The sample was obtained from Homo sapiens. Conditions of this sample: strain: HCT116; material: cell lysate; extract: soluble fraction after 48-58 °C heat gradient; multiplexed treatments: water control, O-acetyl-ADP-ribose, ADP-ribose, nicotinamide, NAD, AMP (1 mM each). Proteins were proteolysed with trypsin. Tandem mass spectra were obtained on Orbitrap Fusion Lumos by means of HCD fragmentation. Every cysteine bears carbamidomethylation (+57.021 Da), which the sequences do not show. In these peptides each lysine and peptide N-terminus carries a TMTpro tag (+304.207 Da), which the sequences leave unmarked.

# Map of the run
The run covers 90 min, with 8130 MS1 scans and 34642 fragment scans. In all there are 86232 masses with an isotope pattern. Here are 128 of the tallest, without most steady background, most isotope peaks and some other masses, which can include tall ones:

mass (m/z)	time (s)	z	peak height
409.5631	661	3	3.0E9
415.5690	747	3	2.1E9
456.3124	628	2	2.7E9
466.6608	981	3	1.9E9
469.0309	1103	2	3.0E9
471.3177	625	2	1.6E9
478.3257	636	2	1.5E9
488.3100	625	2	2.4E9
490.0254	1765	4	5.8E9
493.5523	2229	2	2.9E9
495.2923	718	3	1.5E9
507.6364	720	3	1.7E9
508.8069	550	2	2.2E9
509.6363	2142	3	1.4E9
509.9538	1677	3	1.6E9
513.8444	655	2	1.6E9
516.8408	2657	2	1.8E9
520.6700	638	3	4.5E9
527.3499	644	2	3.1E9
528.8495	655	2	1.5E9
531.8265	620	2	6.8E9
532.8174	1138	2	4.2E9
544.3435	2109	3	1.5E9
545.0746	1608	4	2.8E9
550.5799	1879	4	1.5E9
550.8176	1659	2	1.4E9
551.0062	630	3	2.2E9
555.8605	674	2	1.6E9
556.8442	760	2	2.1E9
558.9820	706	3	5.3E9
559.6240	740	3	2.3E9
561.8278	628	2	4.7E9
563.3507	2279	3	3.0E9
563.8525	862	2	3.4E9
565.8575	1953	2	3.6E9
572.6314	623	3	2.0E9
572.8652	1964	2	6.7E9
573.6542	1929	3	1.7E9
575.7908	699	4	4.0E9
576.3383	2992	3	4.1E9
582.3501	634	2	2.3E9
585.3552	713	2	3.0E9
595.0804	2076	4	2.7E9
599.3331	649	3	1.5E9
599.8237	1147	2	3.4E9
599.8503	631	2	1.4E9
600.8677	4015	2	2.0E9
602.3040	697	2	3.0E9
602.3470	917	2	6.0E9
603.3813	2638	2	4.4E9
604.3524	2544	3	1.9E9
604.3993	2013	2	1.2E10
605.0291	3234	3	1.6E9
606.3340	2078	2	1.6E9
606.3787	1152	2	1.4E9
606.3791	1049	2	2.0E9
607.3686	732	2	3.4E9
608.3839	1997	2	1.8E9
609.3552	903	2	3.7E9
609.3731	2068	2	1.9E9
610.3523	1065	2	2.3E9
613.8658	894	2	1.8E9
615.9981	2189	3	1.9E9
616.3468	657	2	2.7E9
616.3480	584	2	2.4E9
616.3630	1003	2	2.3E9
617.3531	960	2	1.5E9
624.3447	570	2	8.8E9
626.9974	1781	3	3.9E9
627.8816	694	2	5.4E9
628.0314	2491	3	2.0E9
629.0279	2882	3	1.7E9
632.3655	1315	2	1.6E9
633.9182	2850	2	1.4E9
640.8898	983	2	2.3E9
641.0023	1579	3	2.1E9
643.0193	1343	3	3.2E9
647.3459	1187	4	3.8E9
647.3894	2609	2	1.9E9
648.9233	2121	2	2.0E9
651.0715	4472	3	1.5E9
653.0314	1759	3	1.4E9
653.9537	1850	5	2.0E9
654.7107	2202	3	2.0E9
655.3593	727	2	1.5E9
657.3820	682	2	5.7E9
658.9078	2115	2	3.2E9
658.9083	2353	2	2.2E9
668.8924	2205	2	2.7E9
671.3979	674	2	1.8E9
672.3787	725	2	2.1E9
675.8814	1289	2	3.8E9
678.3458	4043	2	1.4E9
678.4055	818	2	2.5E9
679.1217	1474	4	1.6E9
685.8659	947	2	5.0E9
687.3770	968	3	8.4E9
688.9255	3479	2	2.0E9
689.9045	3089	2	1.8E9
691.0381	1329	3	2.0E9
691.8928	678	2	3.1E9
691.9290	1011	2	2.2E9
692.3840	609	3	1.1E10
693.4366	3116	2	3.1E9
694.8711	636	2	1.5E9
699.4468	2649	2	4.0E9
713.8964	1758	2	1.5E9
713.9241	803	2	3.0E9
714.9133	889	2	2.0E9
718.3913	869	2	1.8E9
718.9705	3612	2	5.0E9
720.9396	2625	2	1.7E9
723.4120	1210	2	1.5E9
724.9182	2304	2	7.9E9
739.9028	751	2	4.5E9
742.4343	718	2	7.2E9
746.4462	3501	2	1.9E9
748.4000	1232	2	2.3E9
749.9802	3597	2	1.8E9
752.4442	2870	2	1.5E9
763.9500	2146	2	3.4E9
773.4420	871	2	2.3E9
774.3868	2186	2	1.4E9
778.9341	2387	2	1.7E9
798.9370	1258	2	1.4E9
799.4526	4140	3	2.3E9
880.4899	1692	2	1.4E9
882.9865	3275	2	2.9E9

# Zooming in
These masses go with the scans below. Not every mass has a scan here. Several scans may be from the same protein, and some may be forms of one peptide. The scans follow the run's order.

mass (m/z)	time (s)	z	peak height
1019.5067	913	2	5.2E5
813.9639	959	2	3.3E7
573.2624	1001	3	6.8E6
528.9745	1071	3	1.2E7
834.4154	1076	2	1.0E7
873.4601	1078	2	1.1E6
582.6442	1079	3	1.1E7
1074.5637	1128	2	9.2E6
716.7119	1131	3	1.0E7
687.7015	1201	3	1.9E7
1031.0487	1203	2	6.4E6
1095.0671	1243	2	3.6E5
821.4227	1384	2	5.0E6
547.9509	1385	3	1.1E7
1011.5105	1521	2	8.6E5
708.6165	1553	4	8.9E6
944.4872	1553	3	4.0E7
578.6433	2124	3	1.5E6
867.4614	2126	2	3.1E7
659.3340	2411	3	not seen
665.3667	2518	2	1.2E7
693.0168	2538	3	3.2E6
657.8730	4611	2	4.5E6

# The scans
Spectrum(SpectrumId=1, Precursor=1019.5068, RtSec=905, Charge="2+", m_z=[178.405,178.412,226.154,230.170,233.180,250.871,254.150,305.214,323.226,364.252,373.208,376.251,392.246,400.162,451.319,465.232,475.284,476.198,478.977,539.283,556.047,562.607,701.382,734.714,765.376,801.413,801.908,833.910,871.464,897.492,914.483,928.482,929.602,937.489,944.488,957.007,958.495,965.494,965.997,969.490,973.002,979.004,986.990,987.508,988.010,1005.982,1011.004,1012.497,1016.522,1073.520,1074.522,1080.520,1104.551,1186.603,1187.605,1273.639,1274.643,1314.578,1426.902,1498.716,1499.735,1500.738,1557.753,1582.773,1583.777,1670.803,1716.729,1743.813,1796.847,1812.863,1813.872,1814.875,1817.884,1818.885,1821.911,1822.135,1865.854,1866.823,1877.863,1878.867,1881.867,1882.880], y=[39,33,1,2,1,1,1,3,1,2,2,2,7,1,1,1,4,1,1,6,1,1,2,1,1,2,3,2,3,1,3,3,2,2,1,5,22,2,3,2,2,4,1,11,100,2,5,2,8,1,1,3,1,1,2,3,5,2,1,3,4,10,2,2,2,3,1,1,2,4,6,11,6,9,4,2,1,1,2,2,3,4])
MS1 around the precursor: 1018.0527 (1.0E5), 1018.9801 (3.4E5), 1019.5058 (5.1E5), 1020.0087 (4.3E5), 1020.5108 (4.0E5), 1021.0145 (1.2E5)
Proposed sequence: SM[+15.9949]PESLDSPTSGRPGVT
Probability correct: 99%
Peak annotations:
* 958.495 = y10
* 987.508 = precursor-CH4SO++
* 1016.522 = b7-CH4SO
* 392.246 = b1
* 539.283 = b2
* 1011.004 = precursor-NH3++
* 1274.643 = y13 isotope
* 475.284 = b2-CH4SO
* 1499.735 = y15
* 1273.639 = y13
* 1080.520 = b7
* 871.464 = y9
* 305.214 = intact tag
* 364.252 = a1
* 373.208 = y4
* 1583.777 = y16-CH4SO isotope
* 965.494 = b6
* 1582.773 = y16-CH4SO
* 1187.605 = y12 isotope
* 701.382 = b4-CH4SO
* 1074.522 = y11 isotope
* 1186.603 = y12
* 1073.520 = y11
* 765.376 = b4

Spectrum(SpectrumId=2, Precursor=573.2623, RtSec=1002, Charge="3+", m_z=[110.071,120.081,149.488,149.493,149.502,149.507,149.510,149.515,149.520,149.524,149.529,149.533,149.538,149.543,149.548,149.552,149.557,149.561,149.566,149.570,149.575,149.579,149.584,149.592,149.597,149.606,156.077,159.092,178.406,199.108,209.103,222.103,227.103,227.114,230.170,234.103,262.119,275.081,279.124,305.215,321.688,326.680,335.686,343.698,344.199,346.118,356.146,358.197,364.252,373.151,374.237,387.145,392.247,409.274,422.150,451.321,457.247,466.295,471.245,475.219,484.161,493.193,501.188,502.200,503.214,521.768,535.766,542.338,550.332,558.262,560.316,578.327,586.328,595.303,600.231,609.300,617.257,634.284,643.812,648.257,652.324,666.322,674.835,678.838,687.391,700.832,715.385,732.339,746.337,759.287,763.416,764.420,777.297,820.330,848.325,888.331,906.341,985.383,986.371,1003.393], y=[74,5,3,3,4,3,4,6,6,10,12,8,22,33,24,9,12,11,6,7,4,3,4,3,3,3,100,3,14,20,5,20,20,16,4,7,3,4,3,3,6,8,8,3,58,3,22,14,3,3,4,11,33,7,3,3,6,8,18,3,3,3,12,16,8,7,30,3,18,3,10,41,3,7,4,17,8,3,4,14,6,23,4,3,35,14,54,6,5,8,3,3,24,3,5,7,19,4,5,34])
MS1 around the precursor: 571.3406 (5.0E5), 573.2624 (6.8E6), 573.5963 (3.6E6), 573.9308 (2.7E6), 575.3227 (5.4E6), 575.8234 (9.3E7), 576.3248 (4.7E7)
Proposed sequence: SWHPEEFNCAH
Probability correct: 99%
Peak annotations:
* 156.077 = y1
* 110.071 = Imm-H
* 715.385 = b3
* 578.327 = b2
* 687.391 = a3
* 1003.393 = y8
* 392.247 = b1
* 535.766 = b6++
* 777.297 = y6
* 666.322 = b8++
* 356.146 = int(PEE)
* 227.103 = int(PE)
* 199.108 = int(PE-CO)
* 906.341 = y7
* 550.332 = a2
* 471.245 = b5++
* 609.300 = b7++
* 502.200 = y8++
* 227.114 = y2
* 648.257 = y5
* 358.197 = b3++
* 501.188 = y4
* 387.145 = y3
* 560.316 = b2-H2O
* 617.257 = int(PEEFN)
* 503.214 = int(PEEF)
* 759.287 = y6-H2O
* 888.331 = y7-H2O
* 746.337 = b9++
* 120.081 = Imm-F
* 986.371 = y8-NH3
* 209.103 = y2-H2O
* 985.383 = y8-H2O
* 275.081 = int(NC)
* 346.118 = int(NCA)
* 493.193 = y8-H2O++
* 159.092 = Imm-W
* 305.215 = intact tag
* 262.119 = int(FN)
* 422.150 = int(FNC)
* 484.161 = y4-NH3
* 364.252 = a1

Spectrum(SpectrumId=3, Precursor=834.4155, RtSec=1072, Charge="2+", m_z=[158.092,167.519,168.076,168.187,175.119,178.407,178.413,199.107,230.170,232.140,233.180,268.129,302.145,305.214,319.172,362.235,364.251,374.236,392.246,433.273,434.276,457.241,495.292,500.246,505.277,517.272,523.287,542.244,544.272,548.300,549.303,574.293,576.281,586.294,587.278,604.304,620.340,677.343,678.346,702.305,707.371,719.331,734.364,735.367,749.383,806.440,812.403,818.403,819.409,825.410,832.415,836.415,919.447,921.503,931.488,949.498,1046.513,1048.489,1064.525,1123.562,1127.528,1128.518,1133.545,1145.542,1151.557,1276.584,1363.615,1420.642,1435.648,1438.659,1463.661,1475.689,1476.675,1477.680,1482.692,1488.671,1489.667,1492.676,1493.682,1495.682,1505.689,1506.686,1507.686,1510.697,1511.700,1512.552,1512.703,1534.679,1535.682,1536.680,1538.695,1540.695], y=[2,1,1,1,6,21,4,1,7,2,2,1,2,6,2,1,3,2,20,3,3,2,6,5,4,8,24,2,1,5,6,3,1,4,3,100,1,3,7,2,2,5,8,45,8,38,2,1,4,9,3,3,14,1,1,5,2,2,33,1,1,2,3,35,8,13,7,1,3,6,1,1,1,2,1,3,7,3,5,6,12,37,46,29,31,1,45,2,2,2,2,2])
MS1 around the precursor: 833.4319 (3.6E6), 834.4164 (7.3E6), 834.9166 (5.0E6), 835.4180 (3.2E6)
Proposed sequence: SMPESLDSPTSGR
Probability correct: 99%
Peak annotations:
* 604.304 = y6
* 1145.542 = y11
* 1064.525 = b7
* 523.287 = b2
* 392.246 = b1
* 919.447 = y9
* 1276.584 = y12
* 825.410 = precursor-H2O++
* 1151.557 = b8
* 749.383 = b4
* 517.272 = y5
* 175.119 = y1
* 495.292 = a2
* 305.214 = intact tag
* 500.246 = y5-NH3
* 719.331 = y7
* 949.498 = b6
* 505.277 = b2-H2O
* 586.294 = y6-H2O
* 836.415 = b5
* 587.278 = y6-NH3
* 364.251 = a1
* 1133.545 = b8-H2O
* 832.415 = y8
* 1128.518 = y11-NH3
* 1048.489 = y10
* 302.145 = y3-NH3
* 542.244 = int(PESLD)
* 232.140 = y2
* 1046.513 = b7-H2O
* 319.172 = y3
* 158.092 = y1-NH3
* 702.305 = y7-NH3
* 818.403 = b5-H2O
* 1123.562 = a8
* 931.488 = b6-H2O
* 199.107 = int(PT)
* 1127.528 = y11-H2O
* 1475.689 = b12-H2O
* 620.340 = b3
* 921.503 = a6

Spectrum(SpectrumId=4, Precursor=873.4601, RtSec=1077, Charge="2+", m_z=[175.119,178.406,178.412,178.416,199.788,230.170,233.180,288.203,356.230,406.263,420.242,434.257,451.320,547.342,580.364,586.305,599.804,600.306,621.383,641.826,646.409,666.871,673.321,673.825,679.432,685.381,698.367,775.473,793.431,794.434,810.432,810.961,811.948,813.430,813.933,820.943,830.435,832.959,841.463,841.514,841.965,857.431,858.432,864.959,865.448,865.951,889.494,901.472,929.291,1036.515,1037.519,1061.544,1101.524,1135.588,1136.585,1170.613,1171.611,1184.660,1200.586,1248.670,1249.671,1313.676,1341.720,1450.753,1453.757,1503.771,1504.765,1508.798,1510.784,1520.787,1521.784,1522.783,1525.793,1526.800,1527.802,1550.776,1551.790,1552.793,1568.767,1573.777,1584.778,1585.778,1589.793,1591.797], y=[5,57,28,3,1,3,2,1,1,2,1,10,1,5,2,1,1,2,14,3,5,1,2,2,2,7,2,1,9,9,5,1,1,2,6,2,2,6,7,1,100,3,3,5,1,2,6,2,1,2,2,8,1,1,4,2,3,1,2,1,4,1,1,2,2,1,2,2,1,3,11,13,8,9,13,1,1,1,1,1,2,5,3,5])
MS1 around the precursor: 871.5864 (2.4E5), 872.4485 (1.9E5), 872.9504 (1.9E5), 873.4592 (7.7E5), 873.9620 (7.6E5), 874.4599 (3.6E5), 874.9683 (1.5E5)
Proposed sequence: EIVQDGDHM[+15.9949]IIR
Probability correct: 90%
Peak annotations:
* 621.383 = y5-CH4SO
* 434.257 = b1
* 793.431 = y7-CH4SO
* 1061.544 = b7
* 841.463 = precursor-CH4SO++
* 685.381 = y5
* 889.494 = b5
* 547.342 = b2
* 175.119 = y1
* 646.409 = b3
* 857.431 = y7
* 406.263 = a1
* 673.825 = b9++ isotope
* 673.321 = b9++
* 600.306 = b8++ isotope
* 1036.515 = y9-CH4SO
* 288.203 = y2
* 1248.670 = y11-CH4SO
* 599.804 = b8++
* 1135.588 = y10-CH4SO

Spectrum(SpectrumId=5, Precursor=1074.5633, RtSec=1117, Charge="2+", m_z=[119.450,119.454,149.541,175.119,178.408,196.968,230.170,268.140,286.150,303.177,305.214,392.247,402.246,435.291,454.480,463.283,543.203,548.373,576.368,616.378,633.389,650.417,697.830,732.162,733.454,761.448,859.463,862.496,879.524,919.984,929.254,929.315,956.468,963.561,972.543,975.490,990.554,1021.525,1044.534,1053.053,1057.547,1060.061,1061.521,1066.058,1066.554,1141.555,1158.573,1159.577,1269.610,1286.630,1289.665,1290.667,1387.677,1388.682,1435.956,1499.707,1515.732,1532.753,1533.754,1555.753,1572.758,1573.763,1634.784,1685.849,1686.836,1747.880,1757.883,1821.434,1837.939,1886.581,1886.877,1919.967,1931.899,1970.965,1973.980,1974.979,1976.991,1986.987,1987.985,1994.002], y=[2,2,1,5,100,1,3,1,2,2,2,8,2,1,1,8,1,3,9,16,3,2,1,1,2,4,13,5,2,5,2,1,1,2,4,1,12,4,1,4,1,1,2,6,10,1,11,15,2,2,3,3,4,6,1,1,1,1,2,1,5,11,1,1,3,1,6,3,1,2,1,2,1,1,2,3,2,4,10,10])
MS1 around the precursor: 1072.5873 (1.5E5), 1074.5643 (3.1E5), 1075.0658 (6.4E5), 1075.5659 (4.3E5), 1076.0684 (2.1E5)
Proposed sequence: SALGQTQPSDQDTLVQR
Probability correct: 99%
Peak annotations:
* 616.378 = y5
* 1159.577 = y10 isotope
* 859.463 = y7
* 990.554 = b7
* 1158.573 = y10
* 1066.554 = precursor-NH3++ isotope
* 576.368 = b3
* 463.283 = b2
* 392.247 = b1
* 1066.058 = precursor-NH3++
* 175.119 = y1
* 1572.758 = y14
* 862.496 = b6
* 761.448 = b5
* 972.543 = b7-H2O
* 1387.677 = y12
* 1290.667 = b10 isotope
* 633.389 = b4
* 1289.665 = b10
* 548.373 = a3
* 1286.630 = y11
* 1533.754 = b12 isotope
* 305.214 = intact tag
* 1269.610 = y11-NH3
* 733.454 = a5
* 286.150 = y2-NH3
* 303.177 = y2
* 1061.521 = y9
* 402.246 = y3
* 1532.753 = b12
* 435.291 = a2
* 1515.732 = y13
* 1141.555 = y10-NH3
* 543.203 = int(PSDQD)
* 1685.849 = y15

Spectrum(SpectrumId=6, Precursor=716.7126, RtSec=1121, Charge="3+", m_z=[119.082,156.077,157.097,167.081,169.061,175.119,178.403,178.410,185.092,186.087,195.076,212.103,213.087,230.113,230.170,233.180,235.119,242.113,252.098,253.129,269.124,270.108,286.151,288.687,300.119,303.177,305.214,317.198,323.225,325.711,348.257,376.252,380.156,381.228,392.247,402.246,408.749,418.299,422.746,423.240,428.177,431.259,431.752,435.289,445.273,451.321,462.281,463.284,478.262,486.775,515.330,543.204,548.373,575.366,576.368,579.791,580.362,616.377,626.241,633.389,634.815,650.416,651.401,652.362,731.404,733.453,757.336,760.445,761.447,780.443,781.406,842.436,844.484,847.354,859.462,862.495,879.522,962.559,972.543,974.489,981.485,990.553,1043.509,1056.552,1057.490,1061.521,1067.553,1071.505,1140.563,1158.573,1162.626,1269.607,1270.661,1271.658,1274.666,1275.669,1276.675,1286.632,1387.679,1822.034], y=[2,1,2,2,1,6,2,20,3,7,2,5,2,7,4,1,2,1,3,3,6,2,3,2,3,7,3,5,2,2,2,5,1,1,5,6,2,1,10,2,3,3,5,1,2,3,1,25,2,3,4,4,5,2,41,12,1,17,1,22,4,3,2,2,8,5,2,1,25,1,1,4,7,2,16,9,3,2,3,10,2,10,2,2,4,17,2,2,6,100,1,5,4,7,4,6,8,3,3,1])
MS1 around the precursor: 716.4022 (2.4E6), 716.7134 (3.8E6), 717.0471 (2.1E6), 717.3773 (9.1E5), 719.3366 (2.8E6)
Same neutral mass as scan 5, at another charge and at about the same time. Shared peaks include scan 5's y2, y3, y5, y7, y9, y10, y11 and y12.
Proposed sequence: SALGQTQPSDQDTLVQR
Probability correct: 99%
Peak annotations:
* 1158.573 = y10
* 576.368 = b3
* 463.284 = b2
* 761.447 = b5
* 633.389 = b4
* 616.377 = y5
* 1061.521 = y9
* 859.462 = y7
* 579.791 = y10++
* 974.489 = y8
* 990.553 = b7
* 862.495 = b6
* 731.404 = y6
* 844.484 = b6-H2O
* 1271.658 = b10-H2O
* 186.087 = int(GQ)
* 230.113 = int(QT)
* 303.177 = y2
* 175.119 = y1
* 1140.563 = y10-H2O
* 402.246 = y3
* 392.247 = b1
* 733.453 = a5
* 1269.607 = y11-NH3
* 548.373 = a3
* 212.103 = int(QT-H2O)
* 515.330 = y4
* 634.815 = y11-H2O++
* 842.436 = y7-NH3
* 543.204 = int(PSDQD)
* 972.543 = b7-H2O
* 305.214 = intact tag
* 185.092 = int(PS)
* 286.151 = y2-NH3
* 1387.679 = y12
* 300.119 = int(PSD)
* 428.177 = int(QPSD)
* 1286.632 = y11
* 445.273 = b2-H2O
* 157.097 = int(PS-CO)
* 167.081 = int(PS-H2O)
* 962.559 = a7
* 1043.509 = y9-H2O
* 435.289 = a2

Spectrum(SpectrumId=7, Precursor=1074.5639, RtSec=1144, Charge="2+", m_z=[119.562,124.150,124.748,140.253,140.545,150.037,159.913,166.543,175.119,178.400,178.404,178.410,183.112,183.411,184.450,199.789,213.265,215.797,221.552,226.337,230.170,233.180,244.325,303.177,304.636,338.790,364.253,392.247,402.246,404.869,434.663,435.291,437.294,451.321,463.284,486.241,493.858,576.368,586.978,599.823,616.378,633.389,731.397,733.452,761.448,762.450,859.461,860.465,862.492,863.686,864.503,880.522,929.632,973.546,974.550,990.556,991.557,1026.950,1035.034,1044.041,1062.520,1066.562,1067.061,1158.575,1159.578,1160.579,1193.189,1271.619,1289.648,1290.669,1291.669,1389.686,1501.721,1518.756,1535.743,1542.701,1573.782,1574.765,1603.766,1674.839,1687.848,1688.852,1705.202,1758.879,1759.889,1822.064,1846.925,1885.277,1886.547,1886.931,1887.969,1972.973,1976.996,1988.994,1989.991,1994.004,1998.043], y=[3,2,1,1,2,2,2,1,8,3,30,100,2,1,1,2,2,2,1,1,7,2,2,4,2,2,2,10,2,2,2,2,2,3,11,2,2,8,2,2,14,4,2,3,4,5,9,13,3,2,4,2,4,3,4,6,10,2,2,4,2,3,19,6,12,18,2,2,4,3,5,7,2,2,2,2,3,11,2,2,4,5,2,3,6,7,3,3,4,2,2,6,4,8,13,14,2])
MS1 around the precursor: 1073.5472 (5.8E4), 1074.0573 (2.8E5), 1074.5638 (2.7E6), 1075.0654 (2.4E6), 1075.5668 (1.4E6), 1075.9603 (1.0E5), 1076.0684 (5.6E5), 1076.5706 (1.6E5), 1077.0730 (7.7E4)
Same precursor as scan 5 and at about the same time. The peaks in common include that scan's b6, b7, y1, y2, y3, y5, y7 and y10.
Proposed sequence: SALGQTQPSDQDTLVQR
Probability correct: 99%
Peak annotations:
* 616.378 = y5
* 463.284 = b2
* 392.247 = b1
* 859.461 = y7
* 175.119 = y1
* 576.368 = b3
* 1158.575 = y10
* 990.556 = b7
* 633.389 = b4
* 303.177 = y2
* 761.448 = b5
* 862.492 = b6
* 733.452 = a5
* 435.291 = a2
* 402.246 = y3
* 364.253 = a1
* 731.397 = y6

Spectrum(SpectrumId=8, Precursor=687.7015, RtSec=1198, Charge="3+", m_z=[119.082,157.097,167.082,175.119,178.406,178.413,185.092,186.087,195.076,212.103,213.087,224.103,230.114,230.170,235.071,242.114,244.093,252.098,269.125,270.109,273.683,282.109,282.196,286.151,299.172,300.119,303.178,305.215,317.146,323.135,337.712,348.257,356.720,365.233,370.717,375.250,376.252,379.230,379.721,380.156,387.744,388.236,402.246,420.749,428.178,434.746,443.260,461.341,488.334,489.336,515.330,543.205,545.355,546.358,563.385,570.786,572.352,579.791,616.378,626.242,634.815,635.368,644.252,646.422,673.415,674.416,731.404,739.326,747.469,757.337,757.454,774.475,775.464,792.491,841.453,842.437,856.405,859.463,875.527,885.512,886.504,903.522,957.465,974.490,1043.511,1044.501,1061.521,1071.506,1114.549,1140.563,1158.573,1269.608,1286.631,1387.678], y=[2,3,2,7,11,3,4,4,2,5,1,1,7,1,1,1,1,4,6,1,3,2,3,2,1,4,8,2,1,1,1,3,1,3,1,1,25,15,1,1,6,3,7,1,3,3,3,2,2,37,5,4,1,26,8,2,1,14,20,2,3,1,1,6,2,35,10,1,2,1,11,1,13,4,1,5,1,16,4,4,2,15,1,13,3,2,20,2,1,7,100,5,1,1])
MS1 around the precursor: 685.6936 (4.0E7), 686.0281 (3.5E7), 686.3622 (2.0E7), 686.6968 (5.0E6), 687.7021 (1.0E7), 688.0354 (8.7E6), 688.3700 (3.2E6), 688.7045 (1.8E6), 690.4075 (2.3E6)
Against scan 5, this peptide measures about 87.03 Da lighter. The peaks in common include that scan's y2, y3, y5, y7, y9, y10, y11 and y12. Moved by the same mass: that scan's b2 to 376.252 (b1 here), b3 to 489.336 (b2 here), b4 to 546.358 (b3 here), b5 to 674.416 (b4 here), b6 to 775.464 (b5 here).
Proposed sequence: ALGQTQPSDQDTLVQR
Probability correct: 99%
Peak annotations:
* 1158.573 = y10
* 489.336 = b2
* 674.416 = b4
* 546.358 = b3
* 376.252 = b1
* 1061.521 = y9
* 616.378 = y5
* 859.463 = y7
* 903.522 = b6
* 579.791 = y10++
* 974.490 = y8
* 775.464 = b5
* 757.454 = b5-H2O
* 731.404 = y6
* 303.178 = y2
* 230.114 = int(QT)
* 1140.563 = y10-H2O
* 175.119 = y1
* 402.246 = y3
* 646.422 = a4
* 1269.608 = y11-NH3
* 212.103 = int(QT-H2O)
* 842.437 = y7-NH3
* 515.330 = y4
* 885.512 = b6-H2O
* 185.092 = int(PS)
* 300.119 = int(PSD)
* 543.205 = int(PSDQD)
* 186.087 = int(GQ)
* 875.527 = a6
* 157.097 = int(PS-CO)
* 428.178 = int(QPSD)
* 634.815 = y11-H2O++
* 348.257 = a1
* 1043.511 = y9-H2O
* 747.469 = a5
* 286.151 = y2-NH3
* 167.082 = int(PS-H2O)
* 305.215 = intact tag
* 461.341 = a2
* 282.109 = int(PSD-H2O)
* 1044.501 = y9-NH3
* 570.786 = y10-H2O++
* 886.504 = b6-NH3
* 1286.631 = y11
* 1387.678 = y12
* 957.465 = y8-NH3
* 644.252 = int(PSDQDT)
* 841.453 = y7-H2O
* 244.093 = int(DQ)
* 299.172 = int(LGQ)

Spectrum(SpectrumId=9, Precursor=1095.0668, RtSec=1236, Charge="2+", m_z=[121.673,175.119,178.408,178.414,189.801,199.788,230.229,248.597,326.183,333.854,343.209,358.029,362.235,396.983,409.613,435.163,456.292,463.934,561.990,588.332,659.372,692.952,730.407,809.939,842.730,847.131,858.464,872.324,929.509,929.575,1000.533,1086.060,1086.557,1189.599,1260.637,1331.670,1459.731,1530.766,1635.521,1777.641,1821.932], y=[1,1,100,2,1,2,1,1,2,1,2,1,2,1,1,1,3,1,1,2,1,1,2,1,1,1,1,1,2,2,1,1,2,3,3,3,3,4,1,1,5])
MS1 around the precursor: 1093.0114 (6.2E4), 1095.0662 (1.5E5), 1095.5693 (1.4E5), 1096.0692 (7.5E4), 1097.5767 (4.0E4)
Proposed sequence: GPEAAGAAAAQQGGYEIPAR
Probability correct: 99%
Peak annotations:
* 1530.766 = y16
* 1331.670 = y13
* 1459.731 = y15
* 1189.599 = y11
* 1260.637 = y12
* 456.292 = y4
* 730.407 = b5
* 362.235 = b1
* 343.209 = y3
* 1086.557 = precursor-NH3++
* 588.332 = b3
* 326.183 = y3-NH3
* 929.509 = b8
* 659.372 = b4
* 175.119 = y1
* 858.464 = b7
* 1000.533 = b9
* 1086.060 = precursor-H2O++

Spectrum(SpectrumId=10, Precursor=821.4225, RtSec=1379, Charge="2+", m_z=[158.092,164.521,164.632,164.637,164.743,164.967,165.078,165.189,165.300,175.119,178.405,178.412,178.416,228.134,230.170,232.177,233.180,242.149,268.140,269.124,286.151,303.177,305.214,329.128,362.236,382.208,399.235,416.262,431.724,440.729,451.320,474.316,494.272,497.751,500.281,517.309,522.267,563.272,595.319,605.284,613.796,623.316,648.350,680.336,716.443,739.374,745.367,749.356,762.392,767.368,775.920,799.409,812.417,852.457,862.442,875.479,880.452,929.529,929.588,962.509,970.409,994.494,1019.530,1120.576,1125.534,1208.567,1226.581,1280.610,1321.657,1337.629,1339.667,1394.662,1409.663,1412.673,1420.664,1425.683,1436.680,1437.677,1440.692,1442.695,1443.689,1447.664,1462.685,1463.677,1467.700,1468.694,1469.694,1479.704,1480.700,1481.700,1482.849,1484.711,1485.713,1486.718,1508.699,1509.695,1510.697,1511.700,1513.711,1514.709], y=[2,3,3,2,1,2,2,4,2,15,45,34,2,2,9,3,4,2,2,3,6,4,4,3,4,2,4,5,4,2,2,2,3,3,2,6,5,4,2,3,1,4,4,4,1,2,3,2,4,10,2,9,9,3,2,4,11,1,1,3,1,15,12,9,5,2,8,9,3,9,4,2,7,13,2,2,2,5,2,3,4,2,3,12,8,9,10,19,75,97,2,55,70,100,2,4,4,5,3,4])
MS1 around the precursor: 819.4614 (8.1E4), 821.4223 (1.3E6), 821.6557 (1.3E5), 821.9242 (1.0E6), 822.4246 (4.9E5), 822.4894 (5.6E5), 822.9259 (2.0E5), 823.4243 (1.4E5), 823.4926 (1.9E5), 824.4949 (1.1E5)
Proposed sequence: GCTGSLNMTLQR
Probability correct: 99%
Peak annotations:
* 175.119 = y1
* 994.494 = b7
* 1019.530 = y9
* 880.452 = b6
* 767.368 = b5
* 1120.576 = y10
* 1280.610 = y11
* 812.417 = precursor-H2O++
* 1226.581 = b9
* 286.151 = y2-NH3
* 517.309 = y4
* 1125.534 = b8
* 416.262 = y3
* 522.267 = b2
* 303.177 = y2
* 362.236 = b1
* 305.214 = intact tag
* 623.316 = b3
* 762.392 = y6
* 875.479 = y7
* 648.350 = y5
* 680.336 = b4
* 399.235 = y3-NH3
* 1339.667 = b10
* 745.367 = y6-NH3
* 962.509 = y8
* 1321.657 = b10-H2O
* 852.457 = a6
* 494.272 = a2
* 500.281 = y4-NH3
* 749.356 = b5-H2O
* 158.092 = y1-NH3
* 595.319 = a3
* 1208.567 = b9-H2O
* 862.442 = b6-H2O
* 739.374 = a5

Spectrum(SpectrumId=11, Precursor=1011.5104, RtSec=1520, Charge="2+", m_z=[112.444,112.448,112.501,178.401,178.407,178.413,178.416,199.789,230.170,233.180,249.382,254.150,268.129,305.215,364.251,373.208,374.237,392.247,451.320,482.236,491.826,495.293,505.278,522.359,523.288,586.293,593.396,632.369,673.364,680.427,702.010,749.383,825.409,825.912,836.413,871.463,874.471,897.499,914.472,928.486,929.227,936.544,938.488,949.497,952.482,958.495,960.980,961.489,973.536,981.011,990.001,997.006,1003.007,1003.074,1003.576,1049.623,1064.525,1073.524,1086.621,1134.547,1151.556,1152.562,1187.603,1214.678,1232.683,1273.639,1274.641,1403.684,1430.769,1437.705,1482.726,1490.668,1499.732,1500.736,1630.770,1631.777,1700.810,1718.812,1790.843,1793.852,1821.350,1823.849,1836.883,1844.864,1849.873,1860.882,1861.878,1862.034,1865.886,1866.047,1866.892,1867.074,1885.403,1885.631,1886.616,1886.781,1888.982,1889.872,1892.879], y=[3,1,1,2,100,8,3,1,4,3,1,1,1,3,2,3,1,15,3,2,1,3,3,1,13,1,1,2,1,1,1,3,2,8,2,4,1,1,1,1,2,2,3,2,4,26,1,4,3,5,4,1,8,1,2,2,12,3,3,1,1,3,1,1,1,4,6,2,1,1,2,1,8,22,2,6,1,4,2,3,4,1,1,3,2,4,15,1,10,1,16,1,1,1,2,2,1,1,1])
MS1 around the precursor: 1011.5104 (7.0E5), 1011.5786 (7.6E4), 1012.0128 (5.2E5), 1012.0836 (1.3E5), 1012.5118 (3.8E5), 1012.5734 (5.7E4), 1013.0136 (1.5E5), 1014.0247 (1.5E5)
Relative to scan 1, this peptide measures about 15.99 Da lighter. Recurring here: that scan's b1, y4, y9, y10, y11, y13 and y15. Shifted by that mass: scan 1's b2 to 523.288, b4 to 749.383, b6 to 949.497, b7 to 1064.525.
Proposed sequence: SMPESLDSPTSGRPGVT
Probability correct: 99%
Peak annotations:
* 958.495 = y10
* 392.247 = b1
* 523.288 = b2
* 1064.525 = b7
* 1499.732 = y15
* 1274.641 = y13 isotope
* 1273.639 = y13
* 871.463 = y9
* 373.208 = y4
* 1073.524 = y11
* 749.383 = b4
* 505.278 = b2-H2O
* 305.215 = intact tag
* 495.293 = a2
* 825.409 = b13++
* 836.413 = b5
* 364.251 = a1
* 949.497 = b6
* 1630.770 = y16
* 1151.556 = b8
* 673.364 = y7
* 254.150 = int(PGV)

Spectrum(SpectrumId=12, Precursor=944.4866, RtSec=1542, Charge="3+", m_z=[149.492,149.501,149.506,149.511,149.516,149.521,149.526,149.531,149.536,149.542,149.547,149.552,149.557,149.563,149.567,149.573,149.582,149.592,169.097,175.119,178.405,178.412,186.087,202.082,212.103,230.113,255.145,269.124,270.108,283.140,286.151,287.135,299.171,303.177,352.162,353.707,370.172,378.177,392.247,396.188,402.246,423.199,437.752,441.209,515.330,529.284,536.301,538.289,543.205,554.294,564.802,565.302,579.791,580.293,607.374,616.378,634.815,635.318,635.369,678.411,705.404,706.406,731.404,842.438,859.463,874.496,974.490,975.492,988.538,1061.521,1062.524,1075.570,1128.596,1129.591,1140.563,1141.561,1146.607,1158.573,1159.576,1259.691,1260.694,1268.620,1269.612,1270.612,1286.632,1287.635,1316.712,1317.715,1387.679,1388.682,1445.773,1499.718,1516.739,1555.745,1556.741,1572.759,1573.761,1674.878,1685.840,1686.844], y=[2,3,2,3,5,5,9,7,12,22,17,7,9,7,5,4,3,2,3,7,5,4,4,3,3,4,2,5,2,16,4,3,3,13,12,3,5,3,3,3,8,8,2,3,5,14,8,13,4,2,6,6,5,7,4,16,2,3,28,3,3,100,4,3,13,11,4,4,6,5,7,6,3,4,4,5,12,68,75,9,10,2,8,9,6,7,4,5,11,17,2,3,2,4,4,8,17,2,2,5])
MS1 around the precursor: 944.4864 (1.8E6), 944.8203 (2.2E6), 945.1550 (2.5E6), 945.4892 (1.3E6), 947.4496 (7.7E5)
Relative to scan 6, the neutral mass is about 683.32 Da heavier. Shared peaks include that scan's y6, y7, y8, y9, y10, y10++, y11 and y12. Moved by the same mass: scan 6's b2 to 1146.607 (b10 here), b3 to 1259.691 (b11 here), b4 to 1316.712 (b12 here).
Proposed sequence: SGSVAPANSALGQTQPSDQDTLVQR
Probability correct: 99%
Peak annotations:
* 706.406 = b5
* 1159.576 = y10 isotope
* 1158.573 = y10
* 635.369 = b4
* 1388.682 = y12 isotope
* 616.378 = y5
* 283.140 = int(PAN)
* 303.177 = y2
* 859.463 = y7
* 1146.607 = b10
* 1387.679 = y12
* 874.496 = b7
* 1260.694 = b11 isotope
* 1270.612 = y11-NH3 isotope
* 1259.691 = b11
* 536.301 = b3
* 1269.612 = y11-NH3
* 402.246 = y3
* 1572.759 = y14
* 175.119 = y1
* 1287.635 = y11 isotope
* 1062.524 = y9 isotope
* 988.538 = b8
* 1075.570 = b9
* 1286.632 = y11
* 1061.521 = y9
* 370.172 = int(PANS)
* 1317.715 = b12 isotope
* 579.791 = y10++
* 515.330 = y4
* 269.124 = int(GQT-H2O)
* 1556.741 = y14-NH3 isotope
* 607.374 = a4
* 975.492 = y8 isotope
* 731.404 = y6
* 1555.745 = y14-NH3
* 974.490 = y8
* 186.087 = int(AN)
* 1129.591 = b10-H2O isotope
* 1316.712 = b12
* 230.113 = int(QT)
* 286.151 = y2-NH3
* 543.205 = int(PSDQD)
* 1140.563 = y10-H2O
* 441.209 = int(PANSA)
* 212.103 = int(QT-H2O)
* 287.135 = int(GQT)
* 635.318 = y11-H2O++ isotope
* 299.171 = int(LGQ)
* 392.247 = b1
* 1128.596 = b10-H2O
* 202.082 = int(NS)
* 842.438 = y7-NH3
* 678.411 = a5
* 169.097 = int(AP)
* 1268.620 = y11-H2O
* 554.294 = int(PANSAL)
* 1685.840 = y15
* 634.815 = y11-H2O++

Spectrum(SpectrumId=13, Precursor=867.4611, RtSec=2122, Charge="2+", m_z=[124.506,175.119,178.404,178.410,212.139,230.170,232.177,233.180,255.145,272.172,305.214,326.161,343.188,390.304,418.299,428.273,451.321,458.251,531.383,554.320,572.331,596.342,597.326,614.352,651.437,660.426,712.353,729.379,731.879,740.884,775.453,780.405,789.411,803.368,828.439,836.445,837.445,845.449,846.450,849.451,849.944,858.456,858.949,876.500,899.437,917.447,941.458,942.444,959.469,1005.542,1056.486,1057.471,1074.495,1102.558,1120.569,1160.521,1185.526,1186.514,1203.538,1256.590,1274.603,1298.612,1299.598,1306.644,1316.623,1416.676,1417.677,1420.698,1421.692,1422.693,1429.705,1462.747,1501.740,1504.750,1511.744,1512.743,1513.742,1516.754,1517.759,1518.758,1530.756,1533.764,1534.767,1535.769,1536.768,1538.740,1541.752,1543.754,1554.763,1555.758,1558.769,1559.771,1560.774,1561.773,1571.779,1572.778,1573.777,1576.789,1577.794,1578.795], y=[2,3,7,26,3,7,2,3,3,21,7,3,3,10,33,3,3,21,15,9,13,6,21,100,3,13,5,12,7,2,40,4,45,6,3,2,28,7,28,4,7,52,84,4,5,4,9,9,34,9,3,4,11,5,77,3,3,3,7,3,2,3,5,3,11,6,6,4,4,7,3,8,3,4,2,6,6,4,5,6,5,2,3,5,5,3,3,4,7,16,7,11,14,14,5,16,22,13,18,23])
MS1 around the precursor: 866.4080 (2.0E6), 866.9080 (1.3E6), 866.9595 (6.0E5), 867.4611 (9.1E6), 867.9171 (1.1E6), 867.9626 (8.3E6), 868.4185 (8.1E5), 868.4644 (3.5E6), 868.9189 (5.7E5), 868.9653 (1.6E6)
Proposed sequence: LIEDTEDWRPR
Probability correct: 99%
Peak annotations:
* 614.352 = y4
* 858.949 = precursor-NH3++
* 1120.569 = b7
* 858.456 = precursor-H2O++
* 775.453 = b4
* 959.469 = y7
* 418.299 = b1
* 597.326 = y4-NH3
* 272.172 = y2
* 531.383 = b2
* 660.426 = b3
* 729.379 = y5
* 1074.495 = y8
* 1316.623 = y10
* 390.304 = a1
* 941.458 = y7-H2O
* 1005.542 = b6
* 942.444 = y7-NH3
* 1462.747 = b9
* 305.214 = intact tag
* 731.879 = b9++
* 1203.538 = y9
* 596.342 = y4-H2O
* 1299.598 = y10-NH3
* 712.353 = y5-NH3
* 1102.558 = b7-H2O
* 1057.471 = y8-NH3
* 876.500 = b5
* 780.405 = b10++
* 175.119 = y1
* 1298.612 = y10-H2O
* 343.188 = int(WR)
* 1306.644 = b8
* 428.273 = y3
* 1186.514 = y9-NH3
* 1056.486 = y8-H2O
* 255.145 = y2-NH3
* 1185.526 = y9-H2O

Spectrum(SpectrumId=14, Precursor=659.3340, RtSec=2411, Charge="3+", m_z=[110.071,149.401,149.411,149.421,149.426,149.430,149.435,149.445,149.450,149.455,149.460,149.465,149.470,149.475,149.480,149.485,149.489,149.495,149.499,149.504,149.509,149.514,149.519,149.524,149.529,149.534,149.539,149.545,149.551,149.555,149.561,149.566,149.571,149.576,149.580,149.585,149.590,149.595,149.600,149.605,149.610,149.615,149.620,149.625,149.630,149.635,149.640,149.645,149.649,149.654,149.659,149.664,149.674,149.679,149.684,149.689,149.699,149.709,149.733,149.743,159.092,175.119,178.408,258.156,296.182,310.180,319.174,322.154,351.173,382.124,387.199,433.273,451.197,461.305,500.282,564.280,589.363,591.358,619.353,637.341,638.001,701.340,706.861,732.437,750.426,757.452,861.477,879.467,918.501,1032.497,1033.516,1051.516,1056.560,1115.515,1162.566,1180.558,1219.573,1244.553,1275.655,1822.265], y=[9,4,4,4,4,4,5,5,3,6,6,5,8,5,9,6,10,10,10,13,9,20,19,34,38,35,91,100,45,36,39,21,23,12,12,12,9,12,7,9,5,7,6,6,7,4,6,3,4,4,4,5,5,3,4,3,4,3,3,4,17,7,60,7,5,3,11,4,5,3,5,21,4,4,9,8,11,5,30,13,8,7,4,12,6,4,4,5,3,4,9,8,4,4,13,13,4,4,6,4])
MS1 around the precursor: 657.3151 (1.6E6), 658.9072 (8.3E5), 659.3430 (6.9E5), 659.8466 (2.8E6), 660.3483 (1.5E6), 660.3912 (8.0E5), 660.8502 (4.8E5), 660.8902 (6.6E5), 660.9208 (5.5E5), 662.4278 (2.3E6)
Proposed sequence: QWIEGDELHLEM[+15.9949]R
Probability correct: 99%
Peak annotations:
* 619.353 = b2
* 433.273 = b1
* 159.092 = Imm-W
* 1162.566 = b7
* 1180.558 = y10-CH4SO
* 637.341 = y5-CH4SO
* 732.437 = b3
* 319.174 = y5-CH4SO++
* 500.282 = y4-CH4SO
* 110.071 = Imm-H
* 1051.516 = y9-CH4SO
* 564.280 = y4
* 638.001 = precursor-CH4SO+++
* 175.119 = y1
* 258.156 = y2-CH4SO
* 701.340 = y5
* 750.426 = y6-CH4SO
* 1275.655 = b8
* 387.199 = y3-CH4SO
* 351.173 = y5++
* 879.467 = y7-CH4SO
* 591.358 = a2
* 1244.553 = y10
* 322.154 = y2
* 706.861 = b9++
* 861.477 = b4
* 451.197 = y3
* 1115.515 = y9
* 918.501 = b5

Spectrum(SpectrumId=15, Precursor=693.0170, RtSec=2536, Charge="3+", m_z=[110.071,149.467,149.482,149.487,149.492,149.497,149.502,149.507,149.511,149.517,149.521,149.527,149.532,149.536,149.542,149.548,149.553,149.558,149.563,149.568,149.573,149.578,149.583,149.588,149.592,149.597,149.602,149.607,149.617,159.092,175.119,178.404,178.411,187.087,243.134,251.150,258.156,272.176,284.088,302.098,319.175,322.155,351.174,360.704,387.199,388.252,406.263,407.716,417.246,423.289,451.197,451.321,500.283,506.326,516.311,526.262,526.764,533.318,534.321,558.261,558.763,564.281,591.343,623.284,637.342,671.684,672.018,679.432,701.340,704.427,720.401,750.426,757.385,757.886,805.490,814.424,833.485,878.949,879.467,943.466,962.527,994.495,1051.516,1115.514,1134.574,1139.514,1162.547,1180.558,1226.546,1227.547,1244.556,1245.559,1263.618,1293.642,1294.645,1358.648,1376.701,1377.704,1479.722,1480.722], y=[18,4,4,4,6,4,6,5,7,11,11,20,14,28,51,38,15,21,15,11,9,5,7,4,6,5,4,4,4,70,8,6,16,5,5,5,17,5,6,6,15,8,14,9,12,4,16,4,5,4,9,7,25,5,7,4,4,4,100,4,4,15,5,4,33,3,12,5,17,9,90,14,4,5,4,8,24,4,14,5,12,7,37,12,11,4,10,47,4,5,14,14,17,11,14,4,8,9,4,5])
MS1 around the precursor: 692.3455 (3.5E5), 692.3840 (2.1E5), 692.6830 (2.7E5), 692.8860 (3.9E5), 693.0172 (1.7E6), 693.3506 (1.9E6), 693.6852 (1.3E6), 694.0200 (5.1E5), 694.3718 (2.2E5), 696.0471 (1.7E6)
Compared with scan 14, this peptide measures about 101.05 Da heavier. Shared peaks include scan 14's y1, y2, y3, y4, y5, y5++, y9 and y10. Moved by the same mass: scan 14's b1 to 534.321 (b2 here), b2 to 720.401 (b3 here), b3 to 833.485 (b4 here), b4 to 962.527 (b5 here), b7 to 1263.618 (b8 here).
Proposed sequence: TQWIEGDELHLEM[+15.9949]R
Probability correct: 99%
Peak annotations:
* 534.321 = b2
* 720.401 = b3
* 159.092 = Imm-W
* 1180.558 = y10-CH4SO
* 1051.516 = y9-CH4SO
* 637.342 = y5-CH4SO
* 500.283 = y4-CH4SO
* 833.485 = b4
* 110.071 = Imm-H
* 258.156 = y2-CH4SO
* 1263.618 = b8
* 701.340 = y5
* 406.263 = b1
* 319.175 = y5-CH4SO++
* 564.281 = y4
* 1245.559 = y10 isotope
* 351.174 = y5++
* 1244.556 = y10
* 1294.645 = y11-CH4SO isotope
* 750.426 = y6-CH4SO
* 879.467 = y7-CH4SO
* 387.199 = y3-CH4SO
* 962.527 = b5
* 1115.514 = y9
* 1293.642 = y11-CH4SO
* 1134.574 = b7
* 1377.704 = b9 isotope
* 451.197 = y3
* 1376.701 = b9
* 322.155 = y2
* 814.424 = y6
* 175.119 = y1
* 994.495 = y8-CH4SO
* 516.311 = b2-H2O
* 284.088 = int(EGD-H2O)
* 302.098 = int(EGD)
* 506.326 = a2
* 757.886 = b10++ isotope
* 943.466 = y7
* 1480.722 = y12-CH4SO isotope
* 1227.547 = y10-H2O isotope
* 558.763 = y9++ isotope
* 805.490 = a4
* 1479.722 = y12-CH4SO
* 1226.546 = y10-H2O
* 558.261 = y9++
* 757.385 = b10++
* 526.764 = y9-CH4SO++ isotope
* 407.716 = y6++
* 526.262 = y9-CH4SO++
* 671.684 = precursor-CH4SO+++

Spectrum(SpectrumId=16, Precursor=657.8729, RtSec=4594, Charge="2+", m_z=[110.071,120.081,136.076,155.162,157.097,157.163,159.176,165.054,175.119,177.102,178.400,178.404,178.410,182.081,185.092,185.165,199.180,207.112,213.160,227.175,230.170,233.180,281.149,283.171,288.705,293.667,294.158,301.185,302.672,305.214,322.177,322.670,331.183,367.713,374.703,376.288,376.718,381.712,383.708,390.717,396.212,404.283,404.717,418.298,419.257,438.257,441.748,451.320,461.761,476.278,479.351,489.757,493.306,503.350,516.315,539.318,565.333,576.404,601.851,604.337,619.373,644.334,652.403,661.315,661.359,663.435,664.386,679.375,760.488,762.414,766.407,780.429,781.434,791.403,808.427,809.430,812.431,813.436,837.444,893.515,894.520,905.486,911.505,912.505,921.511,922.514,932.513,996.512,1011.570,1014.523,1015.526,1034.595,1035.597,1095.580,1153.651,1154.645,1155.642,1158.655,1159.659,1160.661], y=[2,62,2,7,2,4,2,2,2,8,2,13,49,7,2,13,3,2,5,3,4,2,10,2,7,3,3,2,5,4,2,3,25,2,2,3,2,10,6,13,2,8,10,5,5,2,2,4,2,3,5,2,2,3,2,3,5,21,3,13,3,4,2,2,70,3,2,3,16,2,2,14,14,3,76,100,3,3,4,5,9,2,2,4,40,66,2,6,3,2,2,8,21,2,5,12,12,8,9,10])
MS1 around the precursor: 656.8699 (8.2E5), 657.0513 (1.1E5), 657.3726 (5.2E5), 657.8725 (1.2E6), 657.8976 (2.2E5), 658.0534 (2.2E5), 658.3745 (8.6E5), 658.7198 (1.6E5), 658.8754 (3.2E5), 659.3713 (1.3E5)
Proposed sequence: NGQGFILVY
Probability correct: 99%
Peak annotations:
* 808.427 = b5
* 661.359 = b4
* 120.081 = Imm-F
* 921.511 = b6
* 781.434 = a5 isotope
* 780.429 = a5
* 604.337 = b3
* 281.149 = y2
* 1034.595 = b7
* 182.081 = y1
* 419.257 = b1
* 893.515 = a6
* 305.214 = intact tag
* 644.334 = b4-NH3
* 476.278 = b2
* 791.403 = b5-NH3
* 136.076 = Imm-Y

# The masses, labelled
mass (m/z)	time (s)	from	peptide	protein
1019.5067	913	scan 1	SM[+15.9949]PESLDSPTSGRPGVT	PDLIM5
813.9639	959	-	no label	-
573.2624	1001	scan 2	SWHPEEFNCAH	PDLIM5
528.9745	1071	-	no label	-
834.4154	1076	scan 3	SMPESLDSPTSGR	PDLIM5
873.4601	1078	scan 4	EIVQDGDHM[+15.9949]IIR	RBP1
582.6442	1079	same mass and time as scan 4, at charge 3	EIVQDGDHM[+15.9949]IIR	RBP1
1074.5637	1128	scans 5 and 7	SALGQTQPSDQDTLVQR	PDLIM5
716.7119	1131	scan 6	SALGQTQPSDQDTLVQR	PDLIM5
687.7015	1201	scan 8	ALGQTQPSDQDTLVQR	PDLIM5
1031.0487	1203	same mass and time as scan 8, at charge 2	ALGQTQPSDQDTLVQR	PDLIM5
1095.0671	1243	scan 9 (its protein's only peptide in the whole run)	GPEAAGAAAAQQGGYEIPAR	KLC3 (rests on one peptide)
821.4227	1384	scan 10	GCTGSLNMTLQR	PDLIM5
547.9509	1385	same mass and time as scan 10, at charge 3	GCTGSLNMTLQR	PDLIM5
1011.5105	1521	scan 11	SMPESLDSPTSGRPGVT	PDLIM5
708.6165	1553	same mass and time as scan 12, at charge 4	SGSVAPANSALGQTQPSDQDTLVQR	PDLIM5
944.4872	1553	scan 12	SGSVAPANSALGQTQPSDQDTLVQR	PDLIM5
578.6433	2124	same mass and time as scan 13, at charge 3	LIEDTEDWRPR	PDLIM5
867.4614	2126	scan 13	LIEDTEDWRPR	PDLIM5
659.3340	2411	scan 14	QWIEGDELHLEM[+15.9949]R	RBP1
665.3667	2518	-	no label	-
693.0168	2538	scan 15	TQWIEGDELHLEM[+15.9949]R	RBP1
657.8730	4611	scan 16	NGQGFILVY	RAP2A (or a close relative)

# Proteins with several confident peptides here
- Scans 1, 2, 3, 5, 6, 7, 8, 10, 11, 12 and 13: 8 peptides of PDZ and LIM domain protein 5 (PDLIM5, Q96HC4). These scans cover residues 72-83, 264-274, 325-341, 383-407 and 438-448 of its 596 residues.
- Scans 4, 14 and 15: 3 peptides of Retinol-binding protein 1 (RBP1, P09455). These scans cover residues 42-53 and 108-121 of its 135 residues.